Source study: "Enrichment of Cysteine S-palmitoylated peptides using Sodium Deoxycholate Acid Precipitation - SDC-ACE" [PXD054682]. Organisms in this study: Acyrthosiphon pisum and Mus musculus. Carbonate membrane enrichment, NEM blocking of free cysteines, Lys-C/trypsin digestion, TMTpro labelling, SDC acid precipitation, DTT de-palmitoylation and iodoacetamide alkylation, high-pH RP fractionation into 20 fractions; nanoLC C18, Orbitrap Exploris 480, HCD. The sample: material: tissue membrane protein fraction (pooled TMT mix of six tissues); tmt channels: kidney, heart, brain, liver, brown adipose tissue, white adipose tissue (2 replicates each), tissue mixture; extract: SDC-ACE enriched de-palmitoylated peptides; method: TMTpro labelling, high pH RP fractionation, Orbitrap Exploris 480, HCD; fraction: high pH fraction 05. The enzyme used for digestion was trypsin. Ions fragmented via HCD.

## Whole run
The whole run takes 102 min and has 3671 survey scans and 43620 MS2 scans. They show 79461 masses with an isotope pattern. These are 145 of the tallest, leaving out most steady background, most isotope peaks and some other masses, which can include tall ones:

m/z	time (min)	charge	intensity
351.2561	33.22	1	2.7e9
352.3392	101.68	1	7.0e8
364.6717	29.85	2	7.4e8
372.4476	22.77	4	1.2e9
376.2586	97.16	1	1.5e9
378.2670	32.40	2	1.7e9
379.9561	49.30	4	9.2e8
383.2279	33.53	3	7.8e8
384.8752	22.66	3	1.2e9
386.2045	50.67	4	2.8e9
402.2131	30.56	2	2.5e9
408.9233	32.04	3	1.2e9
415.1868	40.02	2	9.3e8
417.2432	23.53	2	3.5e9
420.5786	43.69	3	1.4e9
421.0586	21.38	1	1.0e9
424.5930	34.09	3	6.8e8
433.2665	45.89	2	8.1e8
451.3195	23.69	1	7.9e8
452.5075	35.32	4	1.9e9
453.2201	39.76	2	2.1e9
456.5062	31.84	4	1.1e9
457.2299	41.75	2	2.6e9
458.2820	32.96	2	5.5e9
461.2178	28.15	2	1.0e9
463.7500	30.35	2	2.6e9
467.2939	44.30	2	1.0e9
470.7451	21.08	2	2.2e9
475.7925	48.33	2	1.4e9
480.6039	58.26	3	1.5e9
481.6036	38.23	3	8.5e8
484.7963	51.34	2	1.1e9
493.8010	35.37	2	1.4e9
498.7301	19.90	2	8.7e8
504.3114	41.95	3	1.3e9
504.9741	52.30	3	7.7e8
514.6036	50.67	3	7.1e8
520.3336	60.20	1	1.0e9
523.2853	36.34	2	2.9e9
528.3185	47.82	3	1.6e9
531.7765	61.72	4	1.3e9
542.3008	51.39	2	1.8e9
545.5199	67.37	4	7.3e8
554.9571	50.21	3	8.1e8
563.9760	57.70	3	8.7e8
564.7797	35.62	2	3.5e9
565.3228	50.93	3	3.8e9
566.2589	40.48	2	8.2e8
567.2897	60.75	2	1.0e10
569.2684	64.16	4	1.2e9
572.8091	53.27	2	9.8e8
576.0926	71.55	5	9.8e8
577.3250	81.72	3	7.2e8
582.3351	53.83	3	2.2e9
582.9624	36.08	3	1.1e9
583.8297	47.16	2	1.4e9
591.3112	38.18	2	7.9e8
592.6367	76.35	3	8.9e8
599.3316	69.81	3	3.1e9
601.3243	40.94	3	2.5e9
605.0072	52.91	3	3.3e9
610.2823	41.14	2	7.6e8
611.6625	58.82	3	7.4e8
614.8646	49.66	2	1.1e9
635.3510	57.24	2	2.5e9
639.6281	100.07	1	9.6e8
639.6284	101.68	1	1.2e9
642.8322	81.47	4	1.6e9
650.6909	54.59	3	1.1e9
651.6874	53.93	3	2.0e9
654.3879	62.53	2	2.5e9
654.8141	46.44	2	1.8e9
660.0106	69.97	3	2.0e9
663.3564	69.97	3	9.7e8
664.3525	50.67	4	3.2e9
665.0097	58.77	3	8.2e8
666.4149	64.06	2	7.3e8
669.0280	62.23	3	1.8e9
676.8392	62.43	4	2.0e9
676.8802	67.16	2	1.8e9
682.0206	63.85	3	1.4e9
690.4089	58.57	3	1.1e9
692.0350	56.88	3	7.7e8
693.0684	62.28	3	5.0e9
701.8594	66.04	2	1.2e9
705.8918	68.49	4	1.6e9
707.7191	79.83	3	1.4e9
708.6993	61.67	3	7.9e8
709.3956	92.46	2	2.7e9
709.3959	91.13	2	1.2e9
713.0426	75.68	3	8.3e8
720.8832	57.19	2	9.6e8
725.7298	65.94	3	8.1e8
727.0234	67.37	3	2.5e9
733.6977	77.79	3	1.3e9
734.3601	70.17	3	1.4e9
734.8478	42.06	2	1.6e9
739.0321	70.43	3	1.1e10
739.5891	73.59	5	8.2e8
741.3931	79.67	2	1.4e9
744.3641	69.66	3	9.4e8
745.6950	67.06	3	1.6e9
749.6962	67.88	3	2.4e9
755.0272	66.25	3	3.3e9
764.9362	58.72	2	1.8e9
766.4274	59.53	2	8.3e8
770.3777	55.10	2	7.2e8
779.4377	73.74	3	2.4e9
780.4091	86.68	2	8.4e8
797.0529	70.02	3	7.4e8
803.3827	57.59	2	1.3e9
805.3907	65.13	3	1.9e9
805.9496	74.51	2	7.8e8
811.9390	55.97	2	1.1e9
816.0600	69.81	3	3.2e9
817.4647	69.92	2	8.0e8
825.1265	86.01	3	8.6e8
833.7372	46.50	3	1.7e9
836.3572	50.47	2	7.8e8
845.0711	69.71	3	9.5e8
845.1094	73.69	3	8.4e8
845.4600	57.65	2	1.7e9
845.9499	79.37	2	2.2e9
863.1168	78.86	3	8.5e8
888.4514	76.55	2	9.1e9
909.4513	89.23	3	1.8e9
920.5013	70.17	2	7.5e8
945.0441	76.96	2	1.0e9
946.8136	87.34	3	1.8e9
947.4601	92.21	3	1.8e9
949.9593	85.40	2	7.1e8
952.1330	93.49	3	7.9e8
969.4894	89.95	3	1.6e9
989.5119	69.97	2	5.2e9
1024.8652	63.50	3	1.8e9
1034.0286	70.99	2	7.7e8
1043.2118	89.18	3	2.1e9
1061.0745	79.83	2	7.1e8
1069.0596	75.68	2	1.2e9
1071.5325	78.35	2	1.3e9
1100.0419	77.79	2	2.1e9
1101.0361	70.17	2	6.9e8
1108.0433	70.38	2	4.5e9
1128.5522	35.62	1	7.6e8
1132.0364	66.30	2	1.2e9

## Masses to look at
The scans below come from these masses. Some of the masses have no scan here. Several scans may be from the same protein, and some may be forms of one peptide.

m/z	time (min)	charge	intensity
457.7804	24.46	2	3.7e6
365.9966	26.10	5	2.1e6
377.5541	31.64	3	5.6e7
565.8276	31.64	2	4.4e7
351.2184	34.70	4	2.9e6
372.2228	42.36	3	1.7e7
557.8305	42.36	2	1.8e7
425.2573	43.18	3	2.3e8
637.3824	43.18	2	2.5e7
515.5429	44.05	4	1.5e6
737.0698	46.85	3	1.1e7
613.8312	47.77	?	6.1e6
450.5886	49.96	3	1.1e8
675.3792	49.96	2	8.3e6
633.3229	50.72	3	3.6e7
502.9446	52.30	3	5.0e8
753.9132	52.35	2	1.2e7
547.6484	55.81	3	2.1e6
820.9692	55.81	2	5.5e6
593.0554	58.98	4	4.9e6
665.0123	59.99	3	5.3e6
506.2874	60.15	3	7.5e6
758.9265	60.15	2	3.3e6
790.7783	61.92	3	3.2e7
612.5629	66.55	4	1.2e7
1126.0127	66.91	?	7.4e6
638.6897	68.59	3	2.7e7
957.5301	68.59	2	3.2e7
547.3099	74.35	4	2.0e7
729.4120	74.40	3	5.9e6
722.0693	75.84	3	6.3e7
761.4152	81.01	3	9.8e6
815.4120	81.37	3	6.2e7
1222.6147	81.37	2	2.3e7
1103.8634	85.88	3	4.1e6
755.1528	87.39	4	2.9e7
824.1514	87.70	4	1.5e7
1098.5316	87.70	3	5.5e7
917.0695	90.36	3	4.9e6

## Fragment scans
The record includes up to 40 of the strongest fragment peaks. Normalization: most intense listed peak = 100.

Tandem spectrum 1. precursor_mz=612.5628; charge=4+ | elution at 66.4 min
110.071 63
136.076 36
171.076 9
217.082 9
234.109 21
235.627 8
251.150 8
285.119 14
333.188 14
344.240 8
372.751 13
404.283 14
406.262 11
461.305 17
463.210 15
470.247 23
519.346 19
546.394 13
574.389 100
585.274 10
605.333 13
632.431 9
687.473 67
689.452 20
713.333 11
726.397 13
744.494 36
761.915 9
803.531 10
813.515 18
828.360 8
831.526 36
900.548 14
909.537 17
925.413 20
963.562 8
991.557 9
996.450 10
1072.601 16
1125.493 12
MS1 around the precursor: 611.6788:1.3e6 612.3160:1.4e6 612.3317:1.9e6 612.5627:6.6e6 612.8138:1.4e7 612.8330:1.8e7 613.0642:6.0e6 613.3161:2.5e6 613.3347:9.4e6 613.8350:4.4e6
Peak identities: 333.188 y3 | 470.247 y4 | 235.627 y4^2 | 585.274 y5 | 713.333 y6 | 828.360 y7 | 925.413 y8 | 463.210 y8^2 | 996.450 y9 | 1125.493 y10 | 406.262 b1 | 519.346 b2 | 632.431 b3 | 689.452 b4 | 909.537 b6 | 1072.601 b7 | 605.333 b8^2 | 726.397 b10^2 | 761.915 b11^2 | 251.150 internal HL | 110.071 imm H | 136.076 imm Y
Best hit: (tmtpro)-TLLGYGYHLEAPDQDHASR
P(correct): 0.99
Other contenders: -

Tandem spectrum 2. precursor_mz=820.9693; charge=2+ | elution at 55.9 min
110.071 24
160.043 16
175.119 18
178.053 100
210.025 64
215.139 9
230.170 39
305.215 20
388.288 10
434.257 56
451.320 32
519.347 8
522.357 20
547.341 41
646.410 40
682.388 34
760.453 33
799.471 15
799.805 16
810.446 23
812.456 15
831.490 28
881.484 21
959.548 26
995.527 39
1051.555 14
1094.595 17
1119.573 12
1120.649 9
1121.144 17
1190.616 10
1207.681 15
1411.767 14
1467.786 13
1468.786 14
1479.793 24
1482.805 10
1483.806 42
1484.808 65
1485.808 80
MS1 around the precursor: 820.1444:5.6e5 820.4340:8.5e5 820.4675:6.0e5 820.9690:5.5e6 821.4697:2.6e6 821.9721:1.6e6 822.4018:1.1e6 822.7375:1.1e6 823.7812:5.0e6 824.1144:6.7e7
Peak identities: 451.320 y1 | 522.357 y2 | 682.388 y3 | 810.446 y4 | 881.484 y5 | 995.527 y6 | 1094.595 y7 | 1207.681 y8 | 434.257 b1 | 547.341 b2 | 646.410 b3 | 760.453 b4 | 831.490 b5 | 959.548 b6 | 1119.573 b7 | 1190.616 b8 | 519.347 a2 | 812.456 parent-NH3^2 | 305.215 tag ion
Best hit: (tmtpro)-ELVNAQC(cam)AK(tmtpro)
P(correct): 0.99
Other contenders: -

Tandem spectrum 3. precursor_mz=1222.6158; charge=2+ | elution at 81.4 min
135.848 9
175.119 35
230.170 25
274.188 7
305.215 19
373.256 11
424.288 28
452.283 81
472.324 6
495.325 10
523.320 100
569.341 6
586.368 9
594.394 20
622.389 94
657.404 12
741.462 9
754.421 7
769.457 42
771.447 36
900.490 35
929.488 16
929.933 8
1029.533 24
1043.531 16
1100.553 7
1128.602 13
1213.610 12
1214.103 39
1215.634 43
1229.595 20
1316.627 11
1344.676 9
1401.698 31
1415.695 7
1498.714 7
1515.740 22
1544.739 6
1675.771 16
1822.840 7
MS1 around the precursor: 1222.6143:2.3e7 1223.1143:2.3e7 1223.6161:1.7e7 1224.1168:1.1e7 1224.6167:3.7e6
Peak identities: 175.119 y1 | 274.188 y2 | 373.256 y3 | 472.324 y4 | 586.368 y5 | 657.404 y6 | 771.447 y7 | 900.490 y8 | 1029.533 y9 | 1128.602 y10 | 1215.634 y11 | 1344.676 y12 | 1401.698 y13 | 1515.740 y14 | 1675.771 y15 | 1822.840 y16 | 452.283 b1 | 523.320 b2 | 622.389 b3 | 769.457 b4 | 929.488 b5 | 1043.531 b6 | 1100.553 b7 | 1229.595 b8 | 1316.627 b9 | 1415.695 b10 | 1544.739 b11 | 569.341 y5-NH3 | 754.421 y7-NH3 | 1498.714 y14-NH3 | 424.288 a1 | 495.325 a2 | 594.394 a3 | 741.462 a4 | 1213.610 parent-H2O^2 | 1214.103 parent-NH3^2 | 305.215 tag ion
Best hit: (tmtpro)-FAVFC(cam)NGESVEENANVVVR
P(correct): 0.99
Other contenders: -

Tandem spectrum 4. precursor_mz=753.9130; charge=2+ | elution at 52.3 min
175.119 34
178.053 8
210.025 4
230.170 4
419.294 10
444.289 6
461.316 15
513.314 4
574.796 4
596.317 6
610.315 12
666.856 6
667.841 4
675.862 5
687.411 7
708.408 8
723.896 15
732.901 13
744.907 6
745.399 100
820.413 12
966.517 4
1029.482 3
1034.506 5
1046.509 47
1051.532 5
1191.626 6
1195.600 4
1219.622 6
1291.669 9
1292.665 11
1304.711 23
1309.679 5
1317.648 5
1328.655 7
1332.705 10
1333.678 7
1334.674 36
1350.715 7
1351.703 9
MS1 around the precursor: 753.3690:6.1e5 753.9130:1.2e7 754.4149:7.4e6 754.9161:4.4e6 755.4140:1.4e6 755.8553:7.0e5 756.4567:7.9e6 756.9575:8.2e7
Peak identities: 175.119 y1 | 513.314 y5 | 820.413 y7 | 1046.509 y9 | 461.316 b1 | 687.411 b3 | 1051.532 b6 | 574.796 b7^2 | 1219.622 b8 | 610.315 b8^2 | 1332.705 b9 | 666.856 b9^2 | 1029.482 y9-NH3 | 1034.506 b6-NH3 | 1191.626 a8 | 1304.711 a9 | 744.907 parent-H2O^2 | 745.399 parent-NH3^2
Best hit: (tmtpro)-RPEC(cam)FGPALR
P(correct): 0.99
Other contenders: -

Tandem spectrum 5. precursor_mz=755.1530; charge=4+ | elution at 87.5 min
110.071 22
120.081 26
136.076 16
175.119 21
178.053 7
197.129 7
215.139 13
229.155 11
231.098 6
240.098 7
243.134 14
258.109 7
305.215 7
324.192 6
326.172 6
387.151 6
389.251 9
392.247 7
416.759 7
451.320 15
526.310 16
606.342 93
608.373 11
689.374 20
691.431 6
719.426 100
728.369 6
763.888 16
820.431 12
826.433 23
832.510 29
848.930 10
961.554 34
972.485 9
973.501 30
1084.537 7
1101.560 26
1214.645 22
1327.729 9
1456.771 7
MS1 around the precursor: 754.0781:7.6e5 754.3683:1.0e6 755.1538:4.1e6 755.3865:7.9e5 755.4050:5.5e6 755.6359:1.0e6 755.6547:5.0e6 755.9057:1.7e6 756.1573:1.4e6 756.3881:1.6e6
Peak identities: 175.119 y1 | 389.251 y3 | 526.310 y4 | 689.374 y5 | 826.433 y6 | 973.501 y7 | 1101.560 y8 | 1214.645 y9 | 1327.729 y10 | 1456.771 y11 | 972.485 y15^2 | 392.247 b1 | 606.342 b3 | 719.426 b4 | 832.510 b5 | 961.554 b6 | 1084.537 y8-NH3 | 848.930 y13-NH3^2 | 691.431 a4 | 197.129 internal LT-H2O | 215.139 internal LT | 231.098 internal TE | 240.098 internal EQ-H2O | 243.134 internal LE | 258.109 internal EQ | 387.151 internal EQE | 110.071 imm H | 120.081 imm F | 136.076 imm Y | 305.215 tag ion
Best hit: (tmtpro)-SVDILELTEQEELLQFHYHTLR
P(correct): 0.99
Other contenders: -

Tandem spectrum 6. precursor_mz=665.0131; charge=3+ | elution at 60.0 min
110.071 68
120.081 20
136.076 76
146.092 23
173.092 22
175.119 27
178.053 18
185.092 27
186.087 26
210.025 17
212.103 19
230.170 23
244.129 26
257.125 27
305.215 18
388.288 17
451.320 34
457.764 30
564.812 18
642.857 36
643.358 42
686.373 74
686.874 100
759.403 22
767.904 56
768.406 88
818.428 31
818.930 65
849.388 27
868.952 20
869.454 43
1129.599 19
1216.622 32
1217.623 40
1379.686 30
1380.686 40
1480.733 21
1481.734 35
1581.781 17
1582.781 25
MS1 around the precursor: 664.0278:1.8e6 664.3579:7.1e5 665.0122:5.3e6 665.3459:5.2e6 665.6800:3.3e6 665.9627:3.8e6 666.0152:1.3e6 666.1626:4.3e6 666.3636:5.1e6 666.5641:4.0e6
Peak identities: 451.320 y1 | 457.764 y4^2 | 564.812 y6^2 | 642.857 y8^2 | 686.373 y9^2 | 767.904 y10^2 | 818.428 y11^2 | 868.952 y12^2 | 257.125 b3 | 244.129 internal SGV | 120.081 imm F | 136.076 imm Y | 305.215 tag ion | 643.358 y8^2 isotope | 686.874 y9^2 isotope | 768.406 y10^2 isotope
Best hit: AGQTTYSGVVDC(cam)FRK(tmtpro)
P(correct): 0.99
Other contenders: -

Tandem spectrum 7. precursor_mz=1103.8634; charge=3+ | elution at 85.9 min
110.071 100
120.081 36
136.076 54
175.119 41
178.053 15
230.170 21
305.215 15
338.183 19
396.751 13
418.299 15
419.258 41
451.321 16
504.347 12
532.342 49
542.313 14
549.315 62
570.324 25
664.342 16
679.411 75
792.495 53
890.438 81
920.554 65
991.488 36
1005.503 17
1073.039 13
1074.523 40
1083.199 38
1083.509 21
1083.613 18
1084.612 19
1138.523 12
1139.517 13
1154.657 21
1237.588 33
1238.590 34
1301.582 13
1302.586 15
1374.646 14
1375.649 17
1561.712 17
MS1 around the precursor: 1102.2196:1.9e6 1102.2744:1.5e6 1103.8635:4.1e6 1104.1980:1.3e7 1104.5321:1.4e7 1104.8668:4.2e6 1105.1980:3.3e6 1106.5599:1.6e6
Peak identities: 175.119 y1 | 549.315 y4 | 664.342 y5 | 890.438 y7 | 991.488 y8 | 1138.523 y9 | 1301.582 y10 | 419.258 b1 | 532.342 b2 | 679.411 b3 | 792.495 b4 | 920.554 b5 | 1083.613 b6 | 1154.657 b7 | 1074.523 y9-CH4SO | 1237.588 y10-CH4SO | 1374.646 y11-CH4SO | 504.347 a2 | 110.071 imm H | 120.081 imm F | 136.076 imm Y | 305.215 tag ion | 1084.612 b6 isotope | 1139.517 y9 isotope | 1238.590 y10-CH4SO isotope | 1302.586 y10 isotope | 1375.649 y11-CH4SO isotope
Best hit: (tmtpro)-NIFLQYASTEVDGEHYM(ox)TPEDFVQR
P(correct): 0.99
Other contenders: -

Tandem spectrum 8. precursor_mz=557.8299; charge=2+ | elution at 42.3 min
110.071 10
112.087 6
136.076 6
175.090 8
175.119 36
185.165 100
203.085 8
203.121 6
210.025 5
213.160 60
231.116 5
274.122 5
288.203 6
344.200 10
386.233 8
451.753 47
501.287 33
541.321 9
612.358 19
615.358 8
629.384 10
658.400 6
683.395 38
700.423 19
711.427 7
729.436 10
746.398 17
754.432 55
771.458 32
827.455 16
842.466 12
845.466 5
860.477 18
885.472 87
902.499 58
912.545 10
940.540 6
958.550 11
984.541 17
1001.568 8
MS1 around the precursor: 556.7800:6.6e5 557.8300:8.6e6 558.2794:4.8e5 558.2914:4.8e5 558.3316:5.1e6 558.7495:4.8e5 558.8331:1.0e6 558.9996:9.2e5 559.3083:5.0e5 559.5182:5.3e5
Peak identities: 175.119 y1 | 288.203 y2 | 629.384 y5 | 700.423 y6 | 771.458 y7 | 386.233 y7^2 | 902.499 y8 | 451.753 y8^2 | 1001.568 y9 | 501.287 y9^2 | 213.160 b2 | 344.200 b3 | 827.455 b8 | 940.540 b9 | 541.321 y4-NH3 | 612.358 y5-NH3 | 683.395 y6-NH3 | 754.432 y7-NH3 | 885.472 y8-NH3 | 984.541 y9-NH3 | 185.165 a2 | 912.545 a9 | 175.090 internal MA-CO | 203.085 internal MA | 203.121 internal VM-CO | 231.116 internal VM | 274.122 internal MAA | 112.087 imm R-NH3
Best hit: LVMAAANRLR
P(correct): 0.99
Other contenders: -

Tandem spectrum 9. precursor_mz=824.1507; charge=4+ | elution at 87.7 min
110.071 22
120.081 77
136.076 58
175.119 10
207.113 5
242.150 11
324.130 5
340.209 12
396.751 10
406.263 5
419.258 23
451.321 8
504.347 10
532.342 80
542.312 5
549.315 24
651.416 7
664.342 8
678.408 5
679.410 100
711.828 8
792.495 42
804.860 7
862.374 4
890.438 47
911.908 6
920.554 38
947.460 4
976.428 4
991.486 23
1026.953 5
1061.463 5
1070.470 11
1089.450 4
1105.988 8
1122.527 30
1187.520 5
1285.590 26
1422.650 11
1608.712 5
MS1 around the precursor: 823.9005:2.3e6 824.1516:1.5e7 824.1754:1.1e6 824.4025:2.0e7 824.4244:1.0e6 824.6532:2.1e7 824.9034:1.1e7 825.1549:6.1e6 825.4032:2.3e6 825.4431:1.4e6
Compared with scan 7, this peptide measures about 15.99 Da lighter. Shared peaks include that scan's b3, b4, b5, y1, y4, y5, y7 and y8. Moved by the same mass: scan 7's y9 to 1122.527, y10 to 1285.590.
Peak identities: 175.119 y1 | 549.315 y4 | 664.342 y5 | 890.438 y7 | 991.486 y8 | 1122.527 y9 | 1285.590 y10 | 1422.650 y11 | 711.828 y11^2 | 1608.712 y13 | 804.860 y13^2 | 862.374 y14^2 | 911.908 y15^2 | 976.428 y16^2 | 1026.953 y17^2 | 1070.470 y18^2 | 1105.988 y19^2 | 1187.520 y20^2 | 419.258 b1 | 532.342 b2 | 679.410 b3 | 792.495 b4 | 920.554 b5 | 1061.463 y18-H2O^2 | 504.347 a2 | 651.416 a3 | 242.150 internal LQ | 324.130 internal GEH | 110.071 imm H | 120.081 imm F | 136.076 imm Y
Best hit: (tmtpro)-NIFLQYASTEVDGEHYMTPEDFVQR
P(correct): 0.99
Other contenders: -

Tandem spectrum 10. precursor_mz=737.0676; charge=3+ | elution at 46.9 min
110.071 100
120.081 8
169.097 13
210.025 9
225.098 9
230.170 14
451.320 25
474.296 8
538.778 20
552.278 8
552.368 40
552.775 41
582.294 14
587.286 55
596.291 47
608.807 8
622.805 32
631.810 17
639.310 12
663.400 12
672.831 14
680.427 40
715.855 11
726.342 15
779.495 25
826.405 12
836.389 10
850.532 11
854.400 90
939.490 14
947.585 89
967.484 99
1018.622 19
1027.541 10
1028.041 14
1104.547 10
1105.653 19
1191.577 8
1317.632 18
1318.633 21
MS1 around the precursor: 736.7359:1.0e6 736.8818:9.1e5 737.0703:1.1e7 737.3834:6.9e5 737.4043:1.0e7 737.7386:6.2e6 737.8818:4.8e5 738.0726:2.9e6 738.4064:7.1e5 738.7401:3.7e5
Peak identities: 451.320 y1 | 552.368 y2 | 680.427 y3 | 779.495 y4 | 850.532 y5 | 947.585 y6 | 474.296 y6^2 | 1018.622 y7 | 1105.653 y8 | 552.278 b2 | 639.310 b3 | 726.342 b4 | 854.400 b5 | 967.484 b6 | 1104.547 b7 | 552.775 b7^2 | 1191.577 b8 | 596.291 b8^2 | 631.810 b9^2 | 715.855 b11^2 | 663.400 y3-NH3 | 836.389 b5-H2O | 587.286 b8-H2O^2 | 622.805 b9-H2O^2 | 826.405 a5 | 939.490 a6 | 169.097 internal AP | 225.098 internal HS | 110.071 imm H
Best hit: (tmtpro)-SC(cam)SSQLHSAPAVQTK(tmtpro)
P(correct): 0.99
Other contenders: -

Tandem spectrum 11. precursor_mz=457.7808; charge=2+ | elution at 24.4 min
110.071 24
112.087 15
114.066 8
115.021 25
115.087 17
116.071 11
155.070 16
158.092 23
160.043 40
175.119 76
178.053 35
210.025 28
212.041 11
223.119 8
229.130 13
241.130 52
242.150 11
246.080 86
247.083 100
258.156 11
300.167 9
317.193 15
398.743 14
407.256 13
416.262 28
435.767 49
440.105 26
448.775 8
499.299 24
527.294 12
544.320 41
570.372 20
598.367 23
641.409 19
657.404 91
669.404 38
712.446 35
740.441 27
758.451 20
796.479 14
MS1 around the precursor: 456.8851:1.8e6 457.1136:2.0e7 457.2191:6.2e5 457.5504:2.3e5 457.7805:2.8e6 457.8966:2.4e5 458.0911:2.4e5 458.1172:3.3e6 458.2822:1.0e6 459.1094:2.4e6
Peak identities: 175.119 y1 | 317.193 y3 | 416.262 y4 | 544.320 y5 | 657.404 y6 | 407.256 y7^2 | 258.156 b2 | 499.299 b4 | 598.367 b5 | 669.404 b6 | 740.441 b7 | 158.092 y1-NH3 | 229.130 y2-NH3 | 300.167 y3-NH3 | 527.294 y5-NH3 | 796.479 y7-NH3 | 398.743 y7-NH3^2 | 241.130 b2-NH3 | 570.372 a5 | 641.409 a6 | 712.446 a7 | 448.775 parent-H2O^2 | 242.150 internal LQ | 112.087 imm R-NH3
Best hit: TRLQVAAR
P(correct): 0.99
Other contenders: -

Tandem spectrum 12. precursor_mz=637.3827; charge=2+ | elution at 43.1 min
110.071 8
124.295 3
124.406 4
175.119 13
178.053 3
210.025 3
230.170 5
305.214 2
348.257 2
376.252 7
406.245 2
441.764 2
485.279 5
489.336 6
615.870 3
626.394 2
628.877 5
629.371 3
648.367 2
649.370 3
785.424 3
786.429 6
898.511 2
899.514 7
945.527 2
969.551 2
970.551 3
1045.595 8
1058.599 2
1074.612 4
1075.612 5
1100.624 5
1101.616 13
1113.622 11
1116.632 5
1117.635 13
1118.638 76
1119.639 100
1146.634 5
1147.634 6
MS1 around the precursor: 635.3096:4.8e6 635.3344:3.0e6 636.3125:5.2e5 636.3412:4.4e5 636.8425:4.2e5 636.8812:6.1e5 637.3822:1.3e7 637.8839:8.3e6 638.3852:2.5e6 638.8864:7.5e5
Peak identities: 175.119 y1 | 648.367 y6 | 785.424 y7 | 898.511 y8 | 376.252 b1 | 489.336 b2 | 626.394 b3 | 348.257 a1 | 110.071 imm H | 305.214 tag ion
Best hit: (tmtpro)-ALHTTASLR
P(correct): 0.99
Other contenders: -

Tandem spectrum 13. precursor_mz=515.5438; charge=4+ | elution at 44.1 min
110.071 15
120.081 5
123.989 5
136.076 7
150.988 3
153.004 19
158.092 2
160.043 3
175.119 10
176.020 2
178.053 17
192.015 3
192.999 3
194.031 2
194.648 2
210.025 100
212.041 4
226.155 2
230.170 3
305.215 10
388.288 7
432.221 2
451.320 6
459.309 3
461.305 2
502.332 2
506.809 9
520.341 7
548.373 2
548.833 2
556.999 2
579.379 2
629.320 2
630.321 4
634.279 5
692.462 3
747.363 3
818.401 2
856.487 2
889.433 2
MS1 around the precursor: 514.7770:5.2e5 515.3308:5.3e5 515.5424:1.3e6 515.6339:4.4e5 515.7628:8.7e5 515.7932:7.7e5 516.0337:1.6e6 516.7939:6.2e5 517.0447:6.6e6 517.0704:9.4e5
Peak identities: 175.119 y1 | 432.221 y3 | 634.279 y5 | 747.363 y6 | 818.401 y7 | 889.433 y8 | 520.341 b2 | 158.092 y1-NH3 | 502.332 b2-H2O | 305.215 tag ion
Best hit: SK(tmtpro)MSK(tmtpro)AAISDQER
P(correct): 0.90
Other contenders: -

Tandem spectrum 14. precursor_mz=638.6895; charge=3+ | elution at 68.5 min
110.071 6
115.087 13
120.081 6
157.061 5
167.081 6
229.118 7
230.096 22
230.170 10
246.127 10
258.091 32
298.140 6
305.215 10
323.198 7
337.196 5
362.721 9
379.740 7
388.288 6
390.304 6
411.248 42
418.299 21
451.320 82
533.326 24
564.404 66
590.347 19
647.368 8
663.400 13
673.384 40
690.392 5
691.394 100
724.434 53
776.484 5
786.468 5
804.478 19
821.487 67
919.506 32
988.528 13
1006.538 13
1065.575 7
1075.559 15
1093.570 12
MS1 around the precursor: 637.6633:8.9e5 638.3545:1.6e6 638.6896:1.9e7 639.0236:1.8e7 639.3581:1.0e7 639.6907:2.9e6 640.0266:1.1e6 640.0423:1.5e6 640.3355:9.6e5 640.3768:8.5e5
Peak identities: 451.320 y1 | 564.404 y2 | 724.434 y3 | 362.721 y3^2 | 821.487 y4 | 411.248 y4^2 | 418.299 b1 | 533.326 b2 | 590.347 b3 | 691.394 b4 | 804.478 b5 | 919.506 b6 | 1006.538 b7 | 1093.570 b8 | 673.384 b4-H2O | 786.468 b5-H2O | 988.528 b7-H2O | 1075.559 b8-H2O | 390.304 a1 | 663.400 a4 | 776.484 a5 | 1065.575 a8 | 229.118 internal ID | 230.096 internal PC(cam)-CO | 258.091 internal PC(cam) | 305.215 tag ion
Best hit: (tmtpro)-IDGTIDSSPC(cam)LK(tmtpro)
P(correct): 0.99
Other contenders: -

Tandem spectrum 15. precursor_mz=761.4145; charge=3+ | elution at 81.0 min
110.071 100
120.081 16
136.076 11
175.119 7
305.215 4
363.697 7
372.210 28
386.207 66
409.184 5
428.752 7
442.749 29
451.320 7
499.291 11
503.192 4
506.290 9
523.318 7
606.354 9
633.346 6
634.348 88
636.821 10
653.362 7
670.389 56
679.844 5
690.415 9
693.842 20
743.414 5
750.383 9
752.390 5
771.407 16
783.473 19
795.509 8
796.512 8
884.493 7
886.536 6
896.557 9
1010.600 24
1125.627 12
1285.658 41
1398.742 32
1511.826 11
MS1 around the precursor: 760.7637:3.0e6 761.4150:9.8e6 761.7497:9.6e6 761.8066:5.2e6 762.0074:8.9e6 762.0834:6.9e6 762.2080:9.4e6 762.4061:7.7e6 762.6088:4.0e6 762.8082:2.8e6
Peak identities: 670.389 y6 | 783.473 y7 | 896.557 y8 | 1010.600 y9 | 1125.627 y10 | 1285.658 y11 | 1398.742 y12 | 1511.826 y13 | 506.290 b2 | 634.348 b3 | 771.407 b4 | 386.207 b4^2 | 884.493 b5 | 442.749 b5^2 | 499.291 b6^2 | 636.821 b8^2 | 693.842 b9^2 | 750.383 b10^2 | 653.362 y6-NH3 | 606.354 a3 | 743.414 a4 | 503.192 internal IC(cam)DN | 110.071 imm H | 305.215 tag ion
Best hit: (tmtpro)-SNQHLIC(cam)DNLLPGRDLL
P(correct): 0.99
Other contenders: -

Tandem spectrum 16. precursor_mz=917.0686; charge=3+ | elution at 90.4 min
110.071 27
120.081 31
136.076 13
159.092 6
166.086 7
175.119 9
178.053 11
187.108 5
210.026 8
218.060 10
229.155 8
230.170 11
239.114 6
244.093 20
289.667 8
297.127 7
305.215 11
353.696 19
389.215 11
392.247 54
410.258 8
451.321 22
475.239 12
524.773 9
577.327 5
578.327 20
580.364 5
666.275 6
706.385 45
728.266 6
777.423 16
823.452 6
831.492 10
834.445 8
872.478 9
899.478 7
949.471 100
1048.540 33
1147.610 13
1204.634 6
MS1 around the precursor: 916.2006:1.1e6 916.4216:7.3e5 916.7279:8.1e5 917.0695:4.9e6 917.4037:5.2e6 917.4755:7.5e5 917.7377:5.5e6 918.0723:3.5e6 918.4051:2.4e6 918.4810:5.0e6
Peak identities: 166.086 y1 | 297.127 y2 | 666.275 y5 | 392.247 b1 | 578.327 b2 | 706.385 b3 | 777.423 b4 | 834.445 b5 | 949.471 b6 | 1048.540 b7 | 1147.610 b8 | 1204.634 b9 | 218.060 internal GC(cam) | 239.114 internal HT | 244.093 internal NE | 110.071 imm H | 120.081 imm F | 159.092 imm W | 305.215 tag ion
Best hit: (tmtpro)-SWQAGDVVGC(cam)MVDMNEHTMMF
P(correct): 0.99
Other contenders: -

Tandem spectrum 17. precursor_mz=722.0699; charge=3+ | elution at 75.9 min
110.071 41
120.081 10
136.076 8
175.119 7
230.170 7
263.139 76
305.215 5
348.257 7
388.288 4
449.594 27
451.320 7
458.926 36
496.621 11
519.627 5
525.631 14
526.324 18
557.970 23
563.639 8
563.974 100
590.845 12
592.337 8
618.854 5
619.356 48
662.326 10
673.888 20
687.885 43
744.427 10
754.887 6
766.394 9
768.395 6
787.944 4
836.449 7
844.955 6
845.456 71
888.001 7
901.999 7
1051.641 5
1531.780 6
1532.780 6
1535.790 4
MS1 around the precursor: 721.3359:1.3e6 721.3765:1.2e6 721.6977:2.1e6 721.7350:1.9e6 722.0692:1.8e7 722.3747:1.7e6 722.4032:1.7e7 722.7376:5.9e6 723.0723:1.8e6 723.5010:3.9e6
Peak identities: 263.139 y2 | 1051.641 b4 | 526.324 b4^2 | 590.845 b5^2 | 619.356 b6^2 | 687.885 b7^2 | 744.427 b8^2 | 787.944 b9^2 | 845.456 b10^2 | 901.999 b11^2 | 836.449 b10-H2O^2 | 110.071 imm H | 120.081 imm F | 305.215 tag ion
Best hit: (tmtpro)-K(tmtpro)AQDEGHLSDIVPF
P(correct): 0.99
Other contenders: -

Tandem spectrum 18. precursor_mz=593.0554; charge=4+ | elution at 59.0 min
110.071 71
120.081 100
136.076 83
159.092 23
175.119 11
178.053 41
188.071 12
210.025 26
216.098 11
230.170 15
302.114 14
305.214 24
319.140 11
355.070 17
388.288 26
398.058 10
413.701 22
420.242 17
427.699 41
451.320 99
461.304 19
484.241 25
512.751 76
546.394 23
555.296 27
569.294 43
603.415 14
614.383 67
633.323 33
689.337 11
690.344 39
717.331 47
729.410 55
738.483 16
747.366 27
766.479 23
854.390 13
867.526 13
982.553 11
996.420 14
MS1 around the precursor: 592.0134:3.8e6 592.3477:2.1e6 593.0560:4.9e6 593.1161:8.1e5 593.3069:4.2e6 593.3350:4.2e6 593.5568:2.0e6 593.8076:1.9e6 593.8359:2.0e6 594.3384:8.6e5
Peak identities: 451.320 y1 | 614.383 y2 | 729.410 y3 | 420.242 b1 | 717.331 b3 | 854.390 b4 | 427.699 b4^2 | 484.241 b5^2 | 512.751 b6^2 | 569.294 b7^2 | 633.323 b8^2 | 690.344 b9^2 | 747.366 b10^2 | 689.337 a3 | 110.071 imm H | 120.081 imm F | 136.076 imm Y | 305.214 tag ion
Best hit: (tmtpro)-DC(cam)HHLGIQNNFDYK(tmtpro)
P(correct): 0.99
Other contenders: -

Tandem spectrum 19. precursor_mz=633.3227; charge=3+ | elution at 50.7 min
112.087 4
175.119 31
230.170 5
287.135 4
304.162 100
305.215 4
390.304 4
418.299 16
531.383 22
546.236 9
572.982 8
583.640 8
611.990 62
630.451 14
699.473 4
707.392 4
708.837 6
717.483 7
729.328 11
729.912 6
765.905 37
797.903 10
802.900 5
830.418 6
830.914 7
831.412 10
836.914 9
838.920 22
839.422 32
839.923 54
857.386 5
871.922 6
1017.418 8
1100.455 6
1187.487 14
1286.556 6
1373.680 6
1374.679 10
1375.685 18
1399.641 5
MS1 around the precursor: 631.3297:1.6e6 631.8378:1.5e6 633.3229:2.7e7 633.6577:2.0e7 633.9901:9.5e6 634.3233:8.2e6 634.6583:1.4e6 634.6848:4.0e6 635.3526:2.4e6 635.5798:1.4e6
Peak identities: 175.119 y1 | 304.162 y2 | 418.299 b1 | 531.383 b2 | 630.451 b3 | 717.483 b4 | 797.903 b11^2 | 287.135 y2-NH3 | 729.328 y6-NH3 | 857.386 y7-NH3 | 1017.418 y8-NH3 | 699.473 b4-H2O | 390.304 a1 | 611.990 parent-CH4SO^3 | 112.087 imm R-NH3 | 305.215 tag ion
Best hit: (tmtpro)-LLVSM(ox)C(cam)QGNRDER
P(correct): 0.99
Other contenders: -

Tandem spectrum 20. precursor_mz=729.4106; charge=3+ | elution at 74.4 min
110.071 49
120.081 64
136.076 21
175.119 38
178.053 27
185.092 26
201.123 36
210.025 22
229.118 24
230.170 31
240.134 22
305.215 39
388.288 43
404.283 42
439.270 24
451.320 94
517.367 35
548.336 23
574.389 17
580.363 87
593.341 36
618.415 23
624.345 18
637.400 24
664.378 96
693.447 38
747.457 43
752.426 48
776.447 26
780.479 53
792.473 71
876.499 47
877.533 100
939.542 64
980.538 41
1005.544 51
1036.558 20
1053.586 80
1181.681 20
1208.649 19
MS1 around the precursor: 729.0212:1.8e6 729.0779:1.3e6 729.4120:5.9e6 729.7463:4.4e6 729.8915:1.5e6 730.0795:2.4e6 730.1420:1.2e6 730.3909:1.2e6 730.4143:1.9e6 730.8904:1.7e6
Peak identities: 451.320 y1 | 580.363 y2 | 693.447 y3 | 780.479 y4 | 877.533 y5 | 439.270 y5^2 | 637.400 b3 | 752.426 b4 | 980.538 b6 | 1208.649 b8 | 776.447 internal K(tmtpro)DLD | 120.081 imm F | 305.215 tag ion
Best hit: GFK(tmtpro)DLDLDTPSIEK(tmtpro)
P(correct): 0.99
Other contenders: -

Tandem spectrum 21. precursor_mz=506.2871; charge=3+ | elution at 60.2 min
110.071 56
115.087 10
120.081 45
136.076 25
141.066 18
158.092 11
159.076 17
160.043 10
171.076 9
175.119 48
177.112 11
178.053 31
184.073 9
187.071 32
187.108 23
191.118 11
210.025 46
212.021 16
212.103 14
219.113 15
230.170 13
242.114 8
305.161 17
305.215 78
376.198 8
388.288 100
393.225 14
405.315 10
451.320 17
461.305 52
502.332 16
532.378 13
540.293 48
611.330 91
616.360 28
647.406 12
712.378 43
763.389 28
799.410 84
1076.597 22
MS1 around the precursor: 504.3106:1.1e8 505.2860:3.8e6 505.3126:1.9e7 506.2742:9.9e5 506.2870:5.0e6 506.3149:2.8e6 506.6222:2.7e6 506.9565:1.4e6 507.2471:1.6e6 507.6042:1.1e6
Peak identities: 175.119 y1 | 393.225 y3 | 540.293 y4 | 611.330 y5 | 712.378 y6 | 799.410 y7 | 616.360 y8^2 | 187.071 b2 | 158.092 y1-NH3 | 305.161 y2-NH3 | 376.198 y3-NH3 | 159.076 a2 | 191.118 internal AF-CO | 219.113 internal AF | 532.378 internal VK(tmtpro) | 647.406 internal DVK(tmtpro) | 120.081 imm F | 305.215 tag ion
Best hit: ADVK(tmtpro)STAFAFR
P(correct): 0.99
Other contenders: -

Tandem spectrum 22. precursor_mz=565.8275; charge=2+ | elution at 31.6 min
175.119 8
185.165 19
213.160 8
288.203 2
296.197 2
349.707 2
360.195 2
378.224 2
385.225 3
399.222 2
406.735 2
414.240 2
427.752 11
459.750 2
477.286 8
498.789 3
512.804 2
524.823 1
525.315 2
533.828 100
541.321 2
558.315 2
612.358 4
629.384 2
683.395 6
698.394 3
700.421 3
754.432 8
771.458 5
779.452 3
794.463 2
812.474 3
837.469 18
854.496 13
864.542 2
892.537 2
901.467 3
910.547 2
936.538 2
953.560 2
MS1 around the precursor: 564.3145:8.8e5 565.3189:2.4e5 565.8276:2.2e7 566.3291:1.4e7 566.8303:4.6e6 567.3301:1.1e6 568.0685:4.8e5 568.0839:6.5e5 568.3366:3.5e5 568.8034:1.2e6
Against scan 8, the neutral mass is about 16.00 Da heavier. The peaks in common include that scan's b2, y1, y2, y5, y6 and y7. Shifted by that mass, divided by the ion's charge: that scan's b3 to 360.195, y8^2 to 459.750.
Peak identities: 175.119 y1 | 288.203 y2 | 629.384 y5 | 700.421 y6 | 771.458 y7 | 459.750 y8^2 | 213.160 b2 | 360.195 b3 | 541.321 y4-NH3 | 612.358 y5-NH3 | 683.395 y6-NH3 | 754.432 y7-NH3 | 854.496 y8-CH4SO | 901.467 y8-NH3 | 427.752 y8-CH4SO^2 | 953.560 y9-CH4SO | 296.197 b3-CH4SO | 779.452 b8-CH4SO | 892.537 b9-CH4SO | 185.165 a2 | 533.828 parent-CH4SO^2
Best hit: LVM(ox)AAANRLR
P(correct): 0.99
Other contenders: -

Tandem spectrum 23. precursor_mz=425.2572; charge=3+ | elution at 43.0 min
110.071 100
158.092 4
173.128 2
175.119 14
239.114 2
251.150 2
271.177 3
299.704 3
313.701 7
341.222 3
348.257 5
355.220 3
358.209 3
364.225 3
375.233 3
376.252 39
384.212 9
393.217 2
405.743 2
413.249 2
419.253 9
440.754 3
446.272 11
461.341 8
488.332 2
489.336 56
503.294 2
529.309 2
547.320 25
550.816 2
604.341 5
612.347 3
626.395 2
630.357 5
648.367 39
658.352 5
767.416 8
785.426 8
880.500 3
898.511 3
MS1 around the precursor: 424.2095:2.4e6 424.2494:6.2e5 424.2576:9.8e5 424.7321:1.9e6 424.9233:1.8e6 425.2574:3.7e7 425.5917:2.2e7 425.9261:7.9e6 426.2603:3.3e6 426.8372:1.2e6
The same neutral mass as scan 12, at another charge and at about the same time. Recurring here: scan 12's b1, b2, b3, y1, y6, y7 and y8.
Peak identities: 175.119 y1 | 375.233 y3 | 446.272 y4 | 547.320 y5 | 648.367 y6 | 785.426 y7 | 393.217 y7^2 | 898.511 y8 | 376.252 b1 | 489.336 b2 | 626.395 b3 | 313.701 b3^2 | 364.225 b4^2 | 158.092 y1-NH3 | 271.177 y2-NH3 | 358.209 y3-NH3 | 529.309 y5-H2O | 630.357 y6-H2O | 767.416 y7-H2O | 384.212 y7-H2O^2 | 880.500 y8-H2O | 440.754 y8-H2O^2 | 355.220 b4-H2O^2 | 405.743 b5-H2O^2 | 348.257 a1 | 461.341 a2 | 419.253 parent-H2O^3 | 239.114 internal HT | 251.150 internal LH | 110.071 imm H
Best hit: (tmtpro)-ALHTTASLR
P(correct): 0.99
Other contenders: -

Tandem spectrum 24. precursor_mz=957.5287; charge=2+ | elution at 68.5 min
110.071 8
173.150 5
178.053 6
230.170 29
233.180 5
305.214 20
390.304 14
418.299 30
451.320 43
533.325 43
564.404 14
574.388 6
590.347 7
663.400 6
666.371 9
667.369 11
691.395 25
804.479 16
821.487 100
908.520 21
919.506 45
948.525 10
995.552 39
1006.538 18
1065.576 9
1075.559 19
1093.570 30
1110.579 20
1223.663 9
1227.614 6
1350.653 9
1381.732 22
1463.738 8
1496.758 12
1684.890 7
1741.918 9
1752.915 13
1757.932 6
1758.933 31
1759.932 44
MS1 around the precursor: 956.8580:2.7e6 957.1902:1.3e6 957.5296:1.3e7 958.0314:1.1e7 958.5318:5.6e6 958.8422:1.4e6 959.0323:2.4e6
The same neutral mass as scan 14, in a different charge state and at about the same time. The peaks in common include scan 14's b4, b5, b6, b7, b8, y1, y2 and y4.
Peak identities: 451.320 y1 | 564.404 y2 | 821.487 y4 | 908.520 y5 | 995.552 y6 | 1110.579 y7 | 1223.663 y8 | 1381.732 y10 | 1496.758 y11 | 418.299 b1 | 533.325 b2 | 590.347 b3 | 691.395 b4 | 804.479 b5 | 919.506 b6 | 1006.538 b7 | 1093.570 b8 | 1350.653 b10 | 1463.738 b11 | 1075.559 b8-H2O | 390.304 a1 | 663.400 a4 | 1065.576 a8 | 948.525 parent-H2O^2 | 305.214 tag ion
Best hit: (tmtpro)-IDGTIDSSPC(cam)LK(tmtpro)
P(correct): 0.99
Other contenders: -

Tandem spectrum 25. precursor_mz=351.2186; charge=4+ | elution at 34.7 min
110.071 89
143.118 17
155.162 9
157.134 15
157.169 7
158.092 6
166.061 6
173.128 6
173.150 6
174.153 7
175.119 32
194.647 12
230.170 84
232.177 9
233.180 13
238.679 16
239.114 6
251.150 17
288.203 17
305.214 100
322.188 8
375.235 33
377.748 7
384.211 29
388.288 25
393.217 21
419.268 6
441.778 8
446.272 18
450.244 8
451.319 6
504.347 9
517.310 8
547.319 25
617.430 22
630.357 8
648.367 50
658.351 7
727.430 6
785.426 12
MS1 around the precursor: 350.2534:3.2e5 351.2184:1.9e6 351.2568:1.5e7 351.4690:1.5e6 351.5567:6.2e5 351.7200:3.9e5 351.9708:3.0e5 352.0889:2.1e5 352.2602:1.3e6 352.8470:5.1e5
Compared with scan 12, this peptide measures about 128.09 Da heavier. Shared peaks include that scan's y1, y6 and y7. Moved by the same mass: scan 12's b1 to 504.347 (b2 here), b2 to 617.430 (b3 here).
Peak identities: 175.119 y1 | 288.203 y2 | 375.235 y3 | 446.272 y4 | 547.319 y5 | 648.367 y6 | 785.426 y7 | 393.217 y7^2 | 504.347 b2 | 617.430 b3 | 377.748 b4^2 | 158.092 y1-NH3 | 630.357 y6-H2O | 384.211 y7-H2O^2 | 419.268 b5-H2O^2 | 239.114 internal HT | 251.150 internal LH | 322.188 internal ALH | 110.071 imm H | 305.214 tag ion
Best hit: (tmtpro)-KALHTTASLR
P(correct): 0.60
Other contenders: K(tmtpro)ALHTTASLR (prob. 0.40)
The fragments leave the site open.

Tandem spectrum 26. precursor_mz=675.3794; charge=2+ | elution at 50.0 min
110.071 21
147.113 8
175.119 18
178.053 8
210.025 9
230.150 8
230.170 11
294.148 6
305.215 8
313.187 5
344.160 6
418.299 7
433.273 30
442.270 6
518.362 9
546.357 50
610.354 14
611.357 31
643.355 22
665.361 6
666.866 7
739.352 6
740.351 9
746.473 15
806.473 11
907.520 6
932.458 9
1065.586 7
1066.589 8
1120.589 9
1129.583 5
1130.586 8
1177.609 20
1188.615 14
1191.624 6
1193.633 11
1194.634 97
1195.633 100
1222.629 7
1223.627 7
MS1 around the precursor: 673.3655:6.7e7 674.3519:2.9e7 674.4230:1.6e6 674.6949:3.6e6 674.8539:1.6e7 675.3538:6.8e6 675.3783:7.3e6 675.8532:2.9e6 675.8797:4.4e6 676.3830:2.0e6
Peak identities: 175.119 y1 | 932.458 y7 | 418.299 b1 | 746.473 b4 | 442.270 b5^2 | 666.866 parent-NH3^2 | 110.071 imm H | 305.215 tag ion
Best hit: (tmtpro)-LLTNHYER
P(correct): 0.90
Other contenders: -

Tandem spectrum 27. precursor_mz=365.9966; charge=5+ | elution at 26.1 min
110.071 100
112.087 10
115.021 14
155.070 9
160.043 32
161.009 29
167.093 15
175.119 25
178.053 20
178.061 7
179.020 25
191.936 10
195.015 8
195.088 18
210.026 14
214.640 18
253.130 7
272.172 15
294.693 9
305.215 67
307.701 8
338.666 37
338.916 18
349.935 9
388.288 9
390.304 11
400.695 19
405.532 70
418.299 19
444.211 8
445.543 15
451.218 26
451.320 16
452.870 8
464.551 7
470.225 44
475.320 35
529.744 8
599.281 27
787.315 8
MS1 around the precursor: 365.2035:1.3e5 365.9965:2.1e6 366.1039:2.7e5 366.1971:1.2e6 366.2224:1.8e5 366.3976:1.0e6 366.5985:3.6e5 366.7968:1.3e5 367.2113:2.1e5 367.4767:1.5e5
Peak identities: 175.119 y1 | 272.172 y2 | 214.640 y3^2 | 400.695 y6^2 | 444.211 y7^2 | 405.532 y10^3 | 451.218 y11^3 | 470.225 y12^3 | 418.299 b1 | 475.320 b2 | 599.281 y10-NH3^2 | 390.304 a1 | 167.093 internal GH-CO | 195.088 internal GH | 110.071 imm H | 112.087 imm R-NH3 | 305.215 tag ion
Best hit: (tmtpro)-LGHGNRSPC(cam)DRPR
P(correct): 0.99
Other contenders: -

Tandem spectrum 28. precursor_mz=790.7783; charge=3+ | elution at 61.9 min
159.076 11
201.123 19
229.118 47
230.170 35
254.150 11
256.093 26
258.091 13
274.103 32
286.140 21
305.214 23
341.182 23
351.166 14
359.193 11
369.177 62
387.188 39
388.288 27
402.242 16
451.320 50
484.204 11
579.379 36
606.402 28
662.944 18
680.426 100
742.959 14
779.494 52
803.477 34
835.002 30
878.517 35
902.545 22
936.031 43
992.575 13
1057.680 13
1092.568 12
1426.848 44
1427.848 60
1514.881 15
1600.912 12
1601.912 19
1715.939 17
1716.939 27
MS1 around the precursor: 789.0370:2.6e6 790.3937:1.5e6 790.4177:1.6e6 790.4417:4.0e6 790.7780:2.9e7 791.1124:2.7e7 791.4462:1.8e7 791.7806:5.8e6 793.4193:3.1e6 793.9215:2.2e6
Peak identities: 451.320 y1 | 579.379 y2 | 680.426 y3 | 779.494 y4 | 606.402 y5^2 | 662.944 y6^2 | 742.959 y7^2 | 835.002 y9^2 | 878.517 y10^2 | 936.031 y11^2 | 992.575 y12^2 | 229.118 b2 | 286.140 b3 | 387.188 b4 | 369.177 b4-H2O | 201.123 a2 | 359.193 a4 | 159.076 internal GT | 256.093 internal DGT-H2O | 258.091 internal PC(cam) | 274.103 internal DGT | 803.477 internal PC(cam)LK(tmtpro) | 902.545 internal PC(cam)LK(tmtpro)V | 305.214 tag ion
Best hit: IDGTIDSSPC(cam)LK(tmtpro)VTQK(tmtpro)
P(correct): 0.99
Other contenders: -

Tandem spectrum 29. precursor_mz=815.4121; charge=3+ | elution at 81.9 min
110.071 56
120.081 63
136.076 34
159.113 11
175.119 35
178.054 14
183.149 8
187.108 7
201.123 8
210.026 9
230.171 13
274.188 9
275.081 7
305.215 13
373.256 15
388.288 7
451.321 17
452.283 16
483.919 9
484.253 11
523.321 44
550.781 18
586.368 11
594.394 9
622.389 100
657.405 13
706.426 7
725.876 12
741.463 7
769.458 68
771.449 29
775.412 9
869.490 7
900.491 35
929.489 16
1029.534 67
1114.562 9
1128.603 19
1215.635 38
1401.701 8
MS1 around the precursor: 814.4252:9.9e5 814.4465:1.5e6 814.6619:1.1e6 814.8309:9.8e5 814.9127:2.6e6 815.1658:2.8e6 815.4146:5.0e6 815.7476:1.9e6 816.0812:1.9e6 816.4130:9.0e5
The same neutral mass as scan 3, at another charge. The peaks in common include that scan's y5, y6, y7, y8, y9, y10, y11 and y13.
Peak identities: 175.119 y1 | 274.188 y2 | 373.256 y3 | 586.368 y5 | 657.405 y6 | 771.449 y7 | 900.491 y8 | 1029.534 y9 | 1128.603 y10 | 1215.635 y11 | 1401.701 y13 | 452.283 b1 | 523.321 b2 | 622.389 b3 | 769.458 b4 | 929.489 b5 | 594.394 a3 | 741.463 a4 | 159.113 internal SV-CO | 187.108 internal SV | 275.081 internal C(cam)N | 120.081 imm F | 305.215 tag ion
Best hit: (tmtpro)-FAVFC(cam)NGESVEENANVVVR
P(correct): 0.99
Other contenders: -

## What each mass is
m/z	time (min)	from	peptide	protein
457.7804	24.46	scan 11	TRLQVAAR	Slc25a12 (or a close relative)
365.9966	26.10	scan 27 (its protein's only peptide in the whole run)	(tmtpro)-LGHGNRSPC(cam)DRPR	Herc2 (rests on one peptide)
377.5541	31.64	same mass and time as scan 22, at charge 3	LVM(ox)AAANRLR	Hadhb
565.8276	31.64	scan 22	LVM(ox)AAANRLR	Hadhb
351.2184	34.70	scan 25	(tmtpro)-KALHTTASLR (site uncertain)	Cd200
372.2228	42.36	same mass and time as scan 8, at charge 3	LVMAAANRLR	Hadhb
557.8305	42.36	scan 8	LVMAAANRLR	Hadhb
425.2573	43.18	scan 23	(tmtpro)-ALHTTASLR	Cd200
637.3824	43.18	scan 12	(tmtpro)-ALHTTASLR	Cd200
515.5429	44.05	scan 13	SK(tmtpro)MSK(tmtpro)AAISDQER	Ryr2
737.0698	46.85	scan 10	(tmtpro)-SC(cam)SSQLHSAPAVQTK(tmtpro)	Hadhb
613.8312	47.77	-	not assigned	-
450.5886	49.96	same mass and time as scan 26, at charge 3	(tmtpro)-LLTNHYER	Ryr2 (or a close relative)
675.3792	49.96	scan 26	(tmtpro)-LLTNHYER	Ryr2 (or a close relative)
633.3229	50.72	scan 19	(tmtpro)-LLVSM(ox)C(cam)QGNRDER	Anxa7
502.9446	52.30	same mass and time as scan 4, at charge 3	(tmtpro)-RPEC(cam)FGPALR	Ryr2 (or a close relative)
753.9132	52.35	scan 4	(tmtpro)-RPEC(cam)FGPALR	Ryr2 (or a close relative)
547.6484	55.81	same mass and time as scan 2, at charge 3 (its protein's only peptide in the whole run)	(tmtpro)-ELVNAQC(cam)AK(tmtpro)	Med31 (rests on one peptide)
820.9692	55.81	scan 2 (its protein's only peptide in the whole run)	(tmtpro)-ELVNAQC(cam)AK(tmtpro)	Med31 (rests on one peptide)
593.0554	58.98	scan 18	(tmtpro)-DC(cam)HHLGIQNNFDYK(tmtpro)	Samhd1
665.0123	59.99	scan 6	AGQTTYSGVVDC(cam)FRK(tmtpro)	Slc25a12
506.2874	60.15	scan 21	ADVK(tmtpro)STAFAFR	Ryr2
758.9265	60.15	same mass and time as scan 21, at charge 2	ADVK(tmtpro)STAFAFR	Ryr2
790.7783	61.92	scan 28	IDGTIDSSPC(cam)LK(tmtpro)VTQK(tmtpro)	Ryr2
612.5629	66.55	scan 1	(tmtpro)-TLLGYGYHLEAPDQDHASR	Ryr2
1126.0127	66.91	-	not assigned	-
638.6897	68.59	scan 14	(tmtpro)-IDGTIDSSPC(cam)LK(tmtpro)	Ryr2
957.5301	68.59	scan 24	(tmtpro)-IDGTIDSSPC(cam)LK(tmtpro)	Ryr2
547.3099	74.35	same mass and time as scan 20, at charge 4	GFK(tmtpro)DLDLDTPSIEK(tmtpro)	Ryr2
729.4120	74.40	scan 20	GFK(tmtpro)DLDLDTPSIEK(tmtpro)	Ryr2
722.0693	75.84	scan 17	(tmtpro)-K(tmtpro)AQDEGHLSDIVPF	Hadhb
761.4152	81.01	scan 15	(tmtpro)-SNQHLIC(cam)DNLLPGRDLL	Ryr2
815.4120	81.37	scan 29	(tmtpro)-FAVFC(cam)NGESVEENANVVVR	Ryr2
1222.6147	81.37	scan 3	(tmtpro)-FAVFC(cam)NGESVEENANVVVR	Ryr2
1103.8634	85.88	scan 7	(tmtpro)-NIFLQYASTEVDGEHYM(ox)TPEDFVQR	Slc25a12
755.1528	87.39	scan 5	(tmtpro)-SVDILELTEQEELLQFHYHTLR	Ryr2
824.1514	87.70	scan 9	(tmtpro)-NIFLQYASTEVDGEHYMTPEDFVQR	Slc25a12
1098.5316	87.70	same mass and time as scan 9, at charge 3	(tmtpro)-NIFLQYASTEVDGEHYMTPEDFVQR	Slc25a12
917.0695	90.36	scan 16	(tmtpro)-SWQAGDVVGC(cam)MVDMNEHTMMF	Ryr2

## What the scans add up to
- Scans 1, 3, 4, 5, 13, 14, 15, 16, 20, 21, 24, 26, 28 and 29: 12 peptides of Ryanodine receptor 2 (Ryr2, E9Q401). These scans cover residues 322-332, 627-643, 1056-1074, 1155-1175, 1273-1288, 1639-1660, 2303-2321, 2326-2335, 2608-2615, 2905-2918 and 3436-3448 of its 4966 residues. 2 of the peptides could also come from a close relative.
- Scans 6, 7, 9 and 11: 3 peptides of Electrogenic aspartate/glutamate antiporter SLC25A12, mitochondrial (Slc25a12, Q8BH59). These scans cover residues 18-42 and 544-566 of its 677 residues. 1 of the peptides could also come from a close relative.
- Scans 8, 10, 17 and 22: 3 peptides of Trifunctional enzyme subunit beta, mitochondrial (Hadhb, Q99JY0). These scans cover residues 28-42, 255-268 and 438-447 of its 475 residues.
- Scans 12, 23 and 25: 2 peptides of OX-2 membrane glycoprotein (Cd200, O54901). These scans cover residues 41-50 of its 278 residues.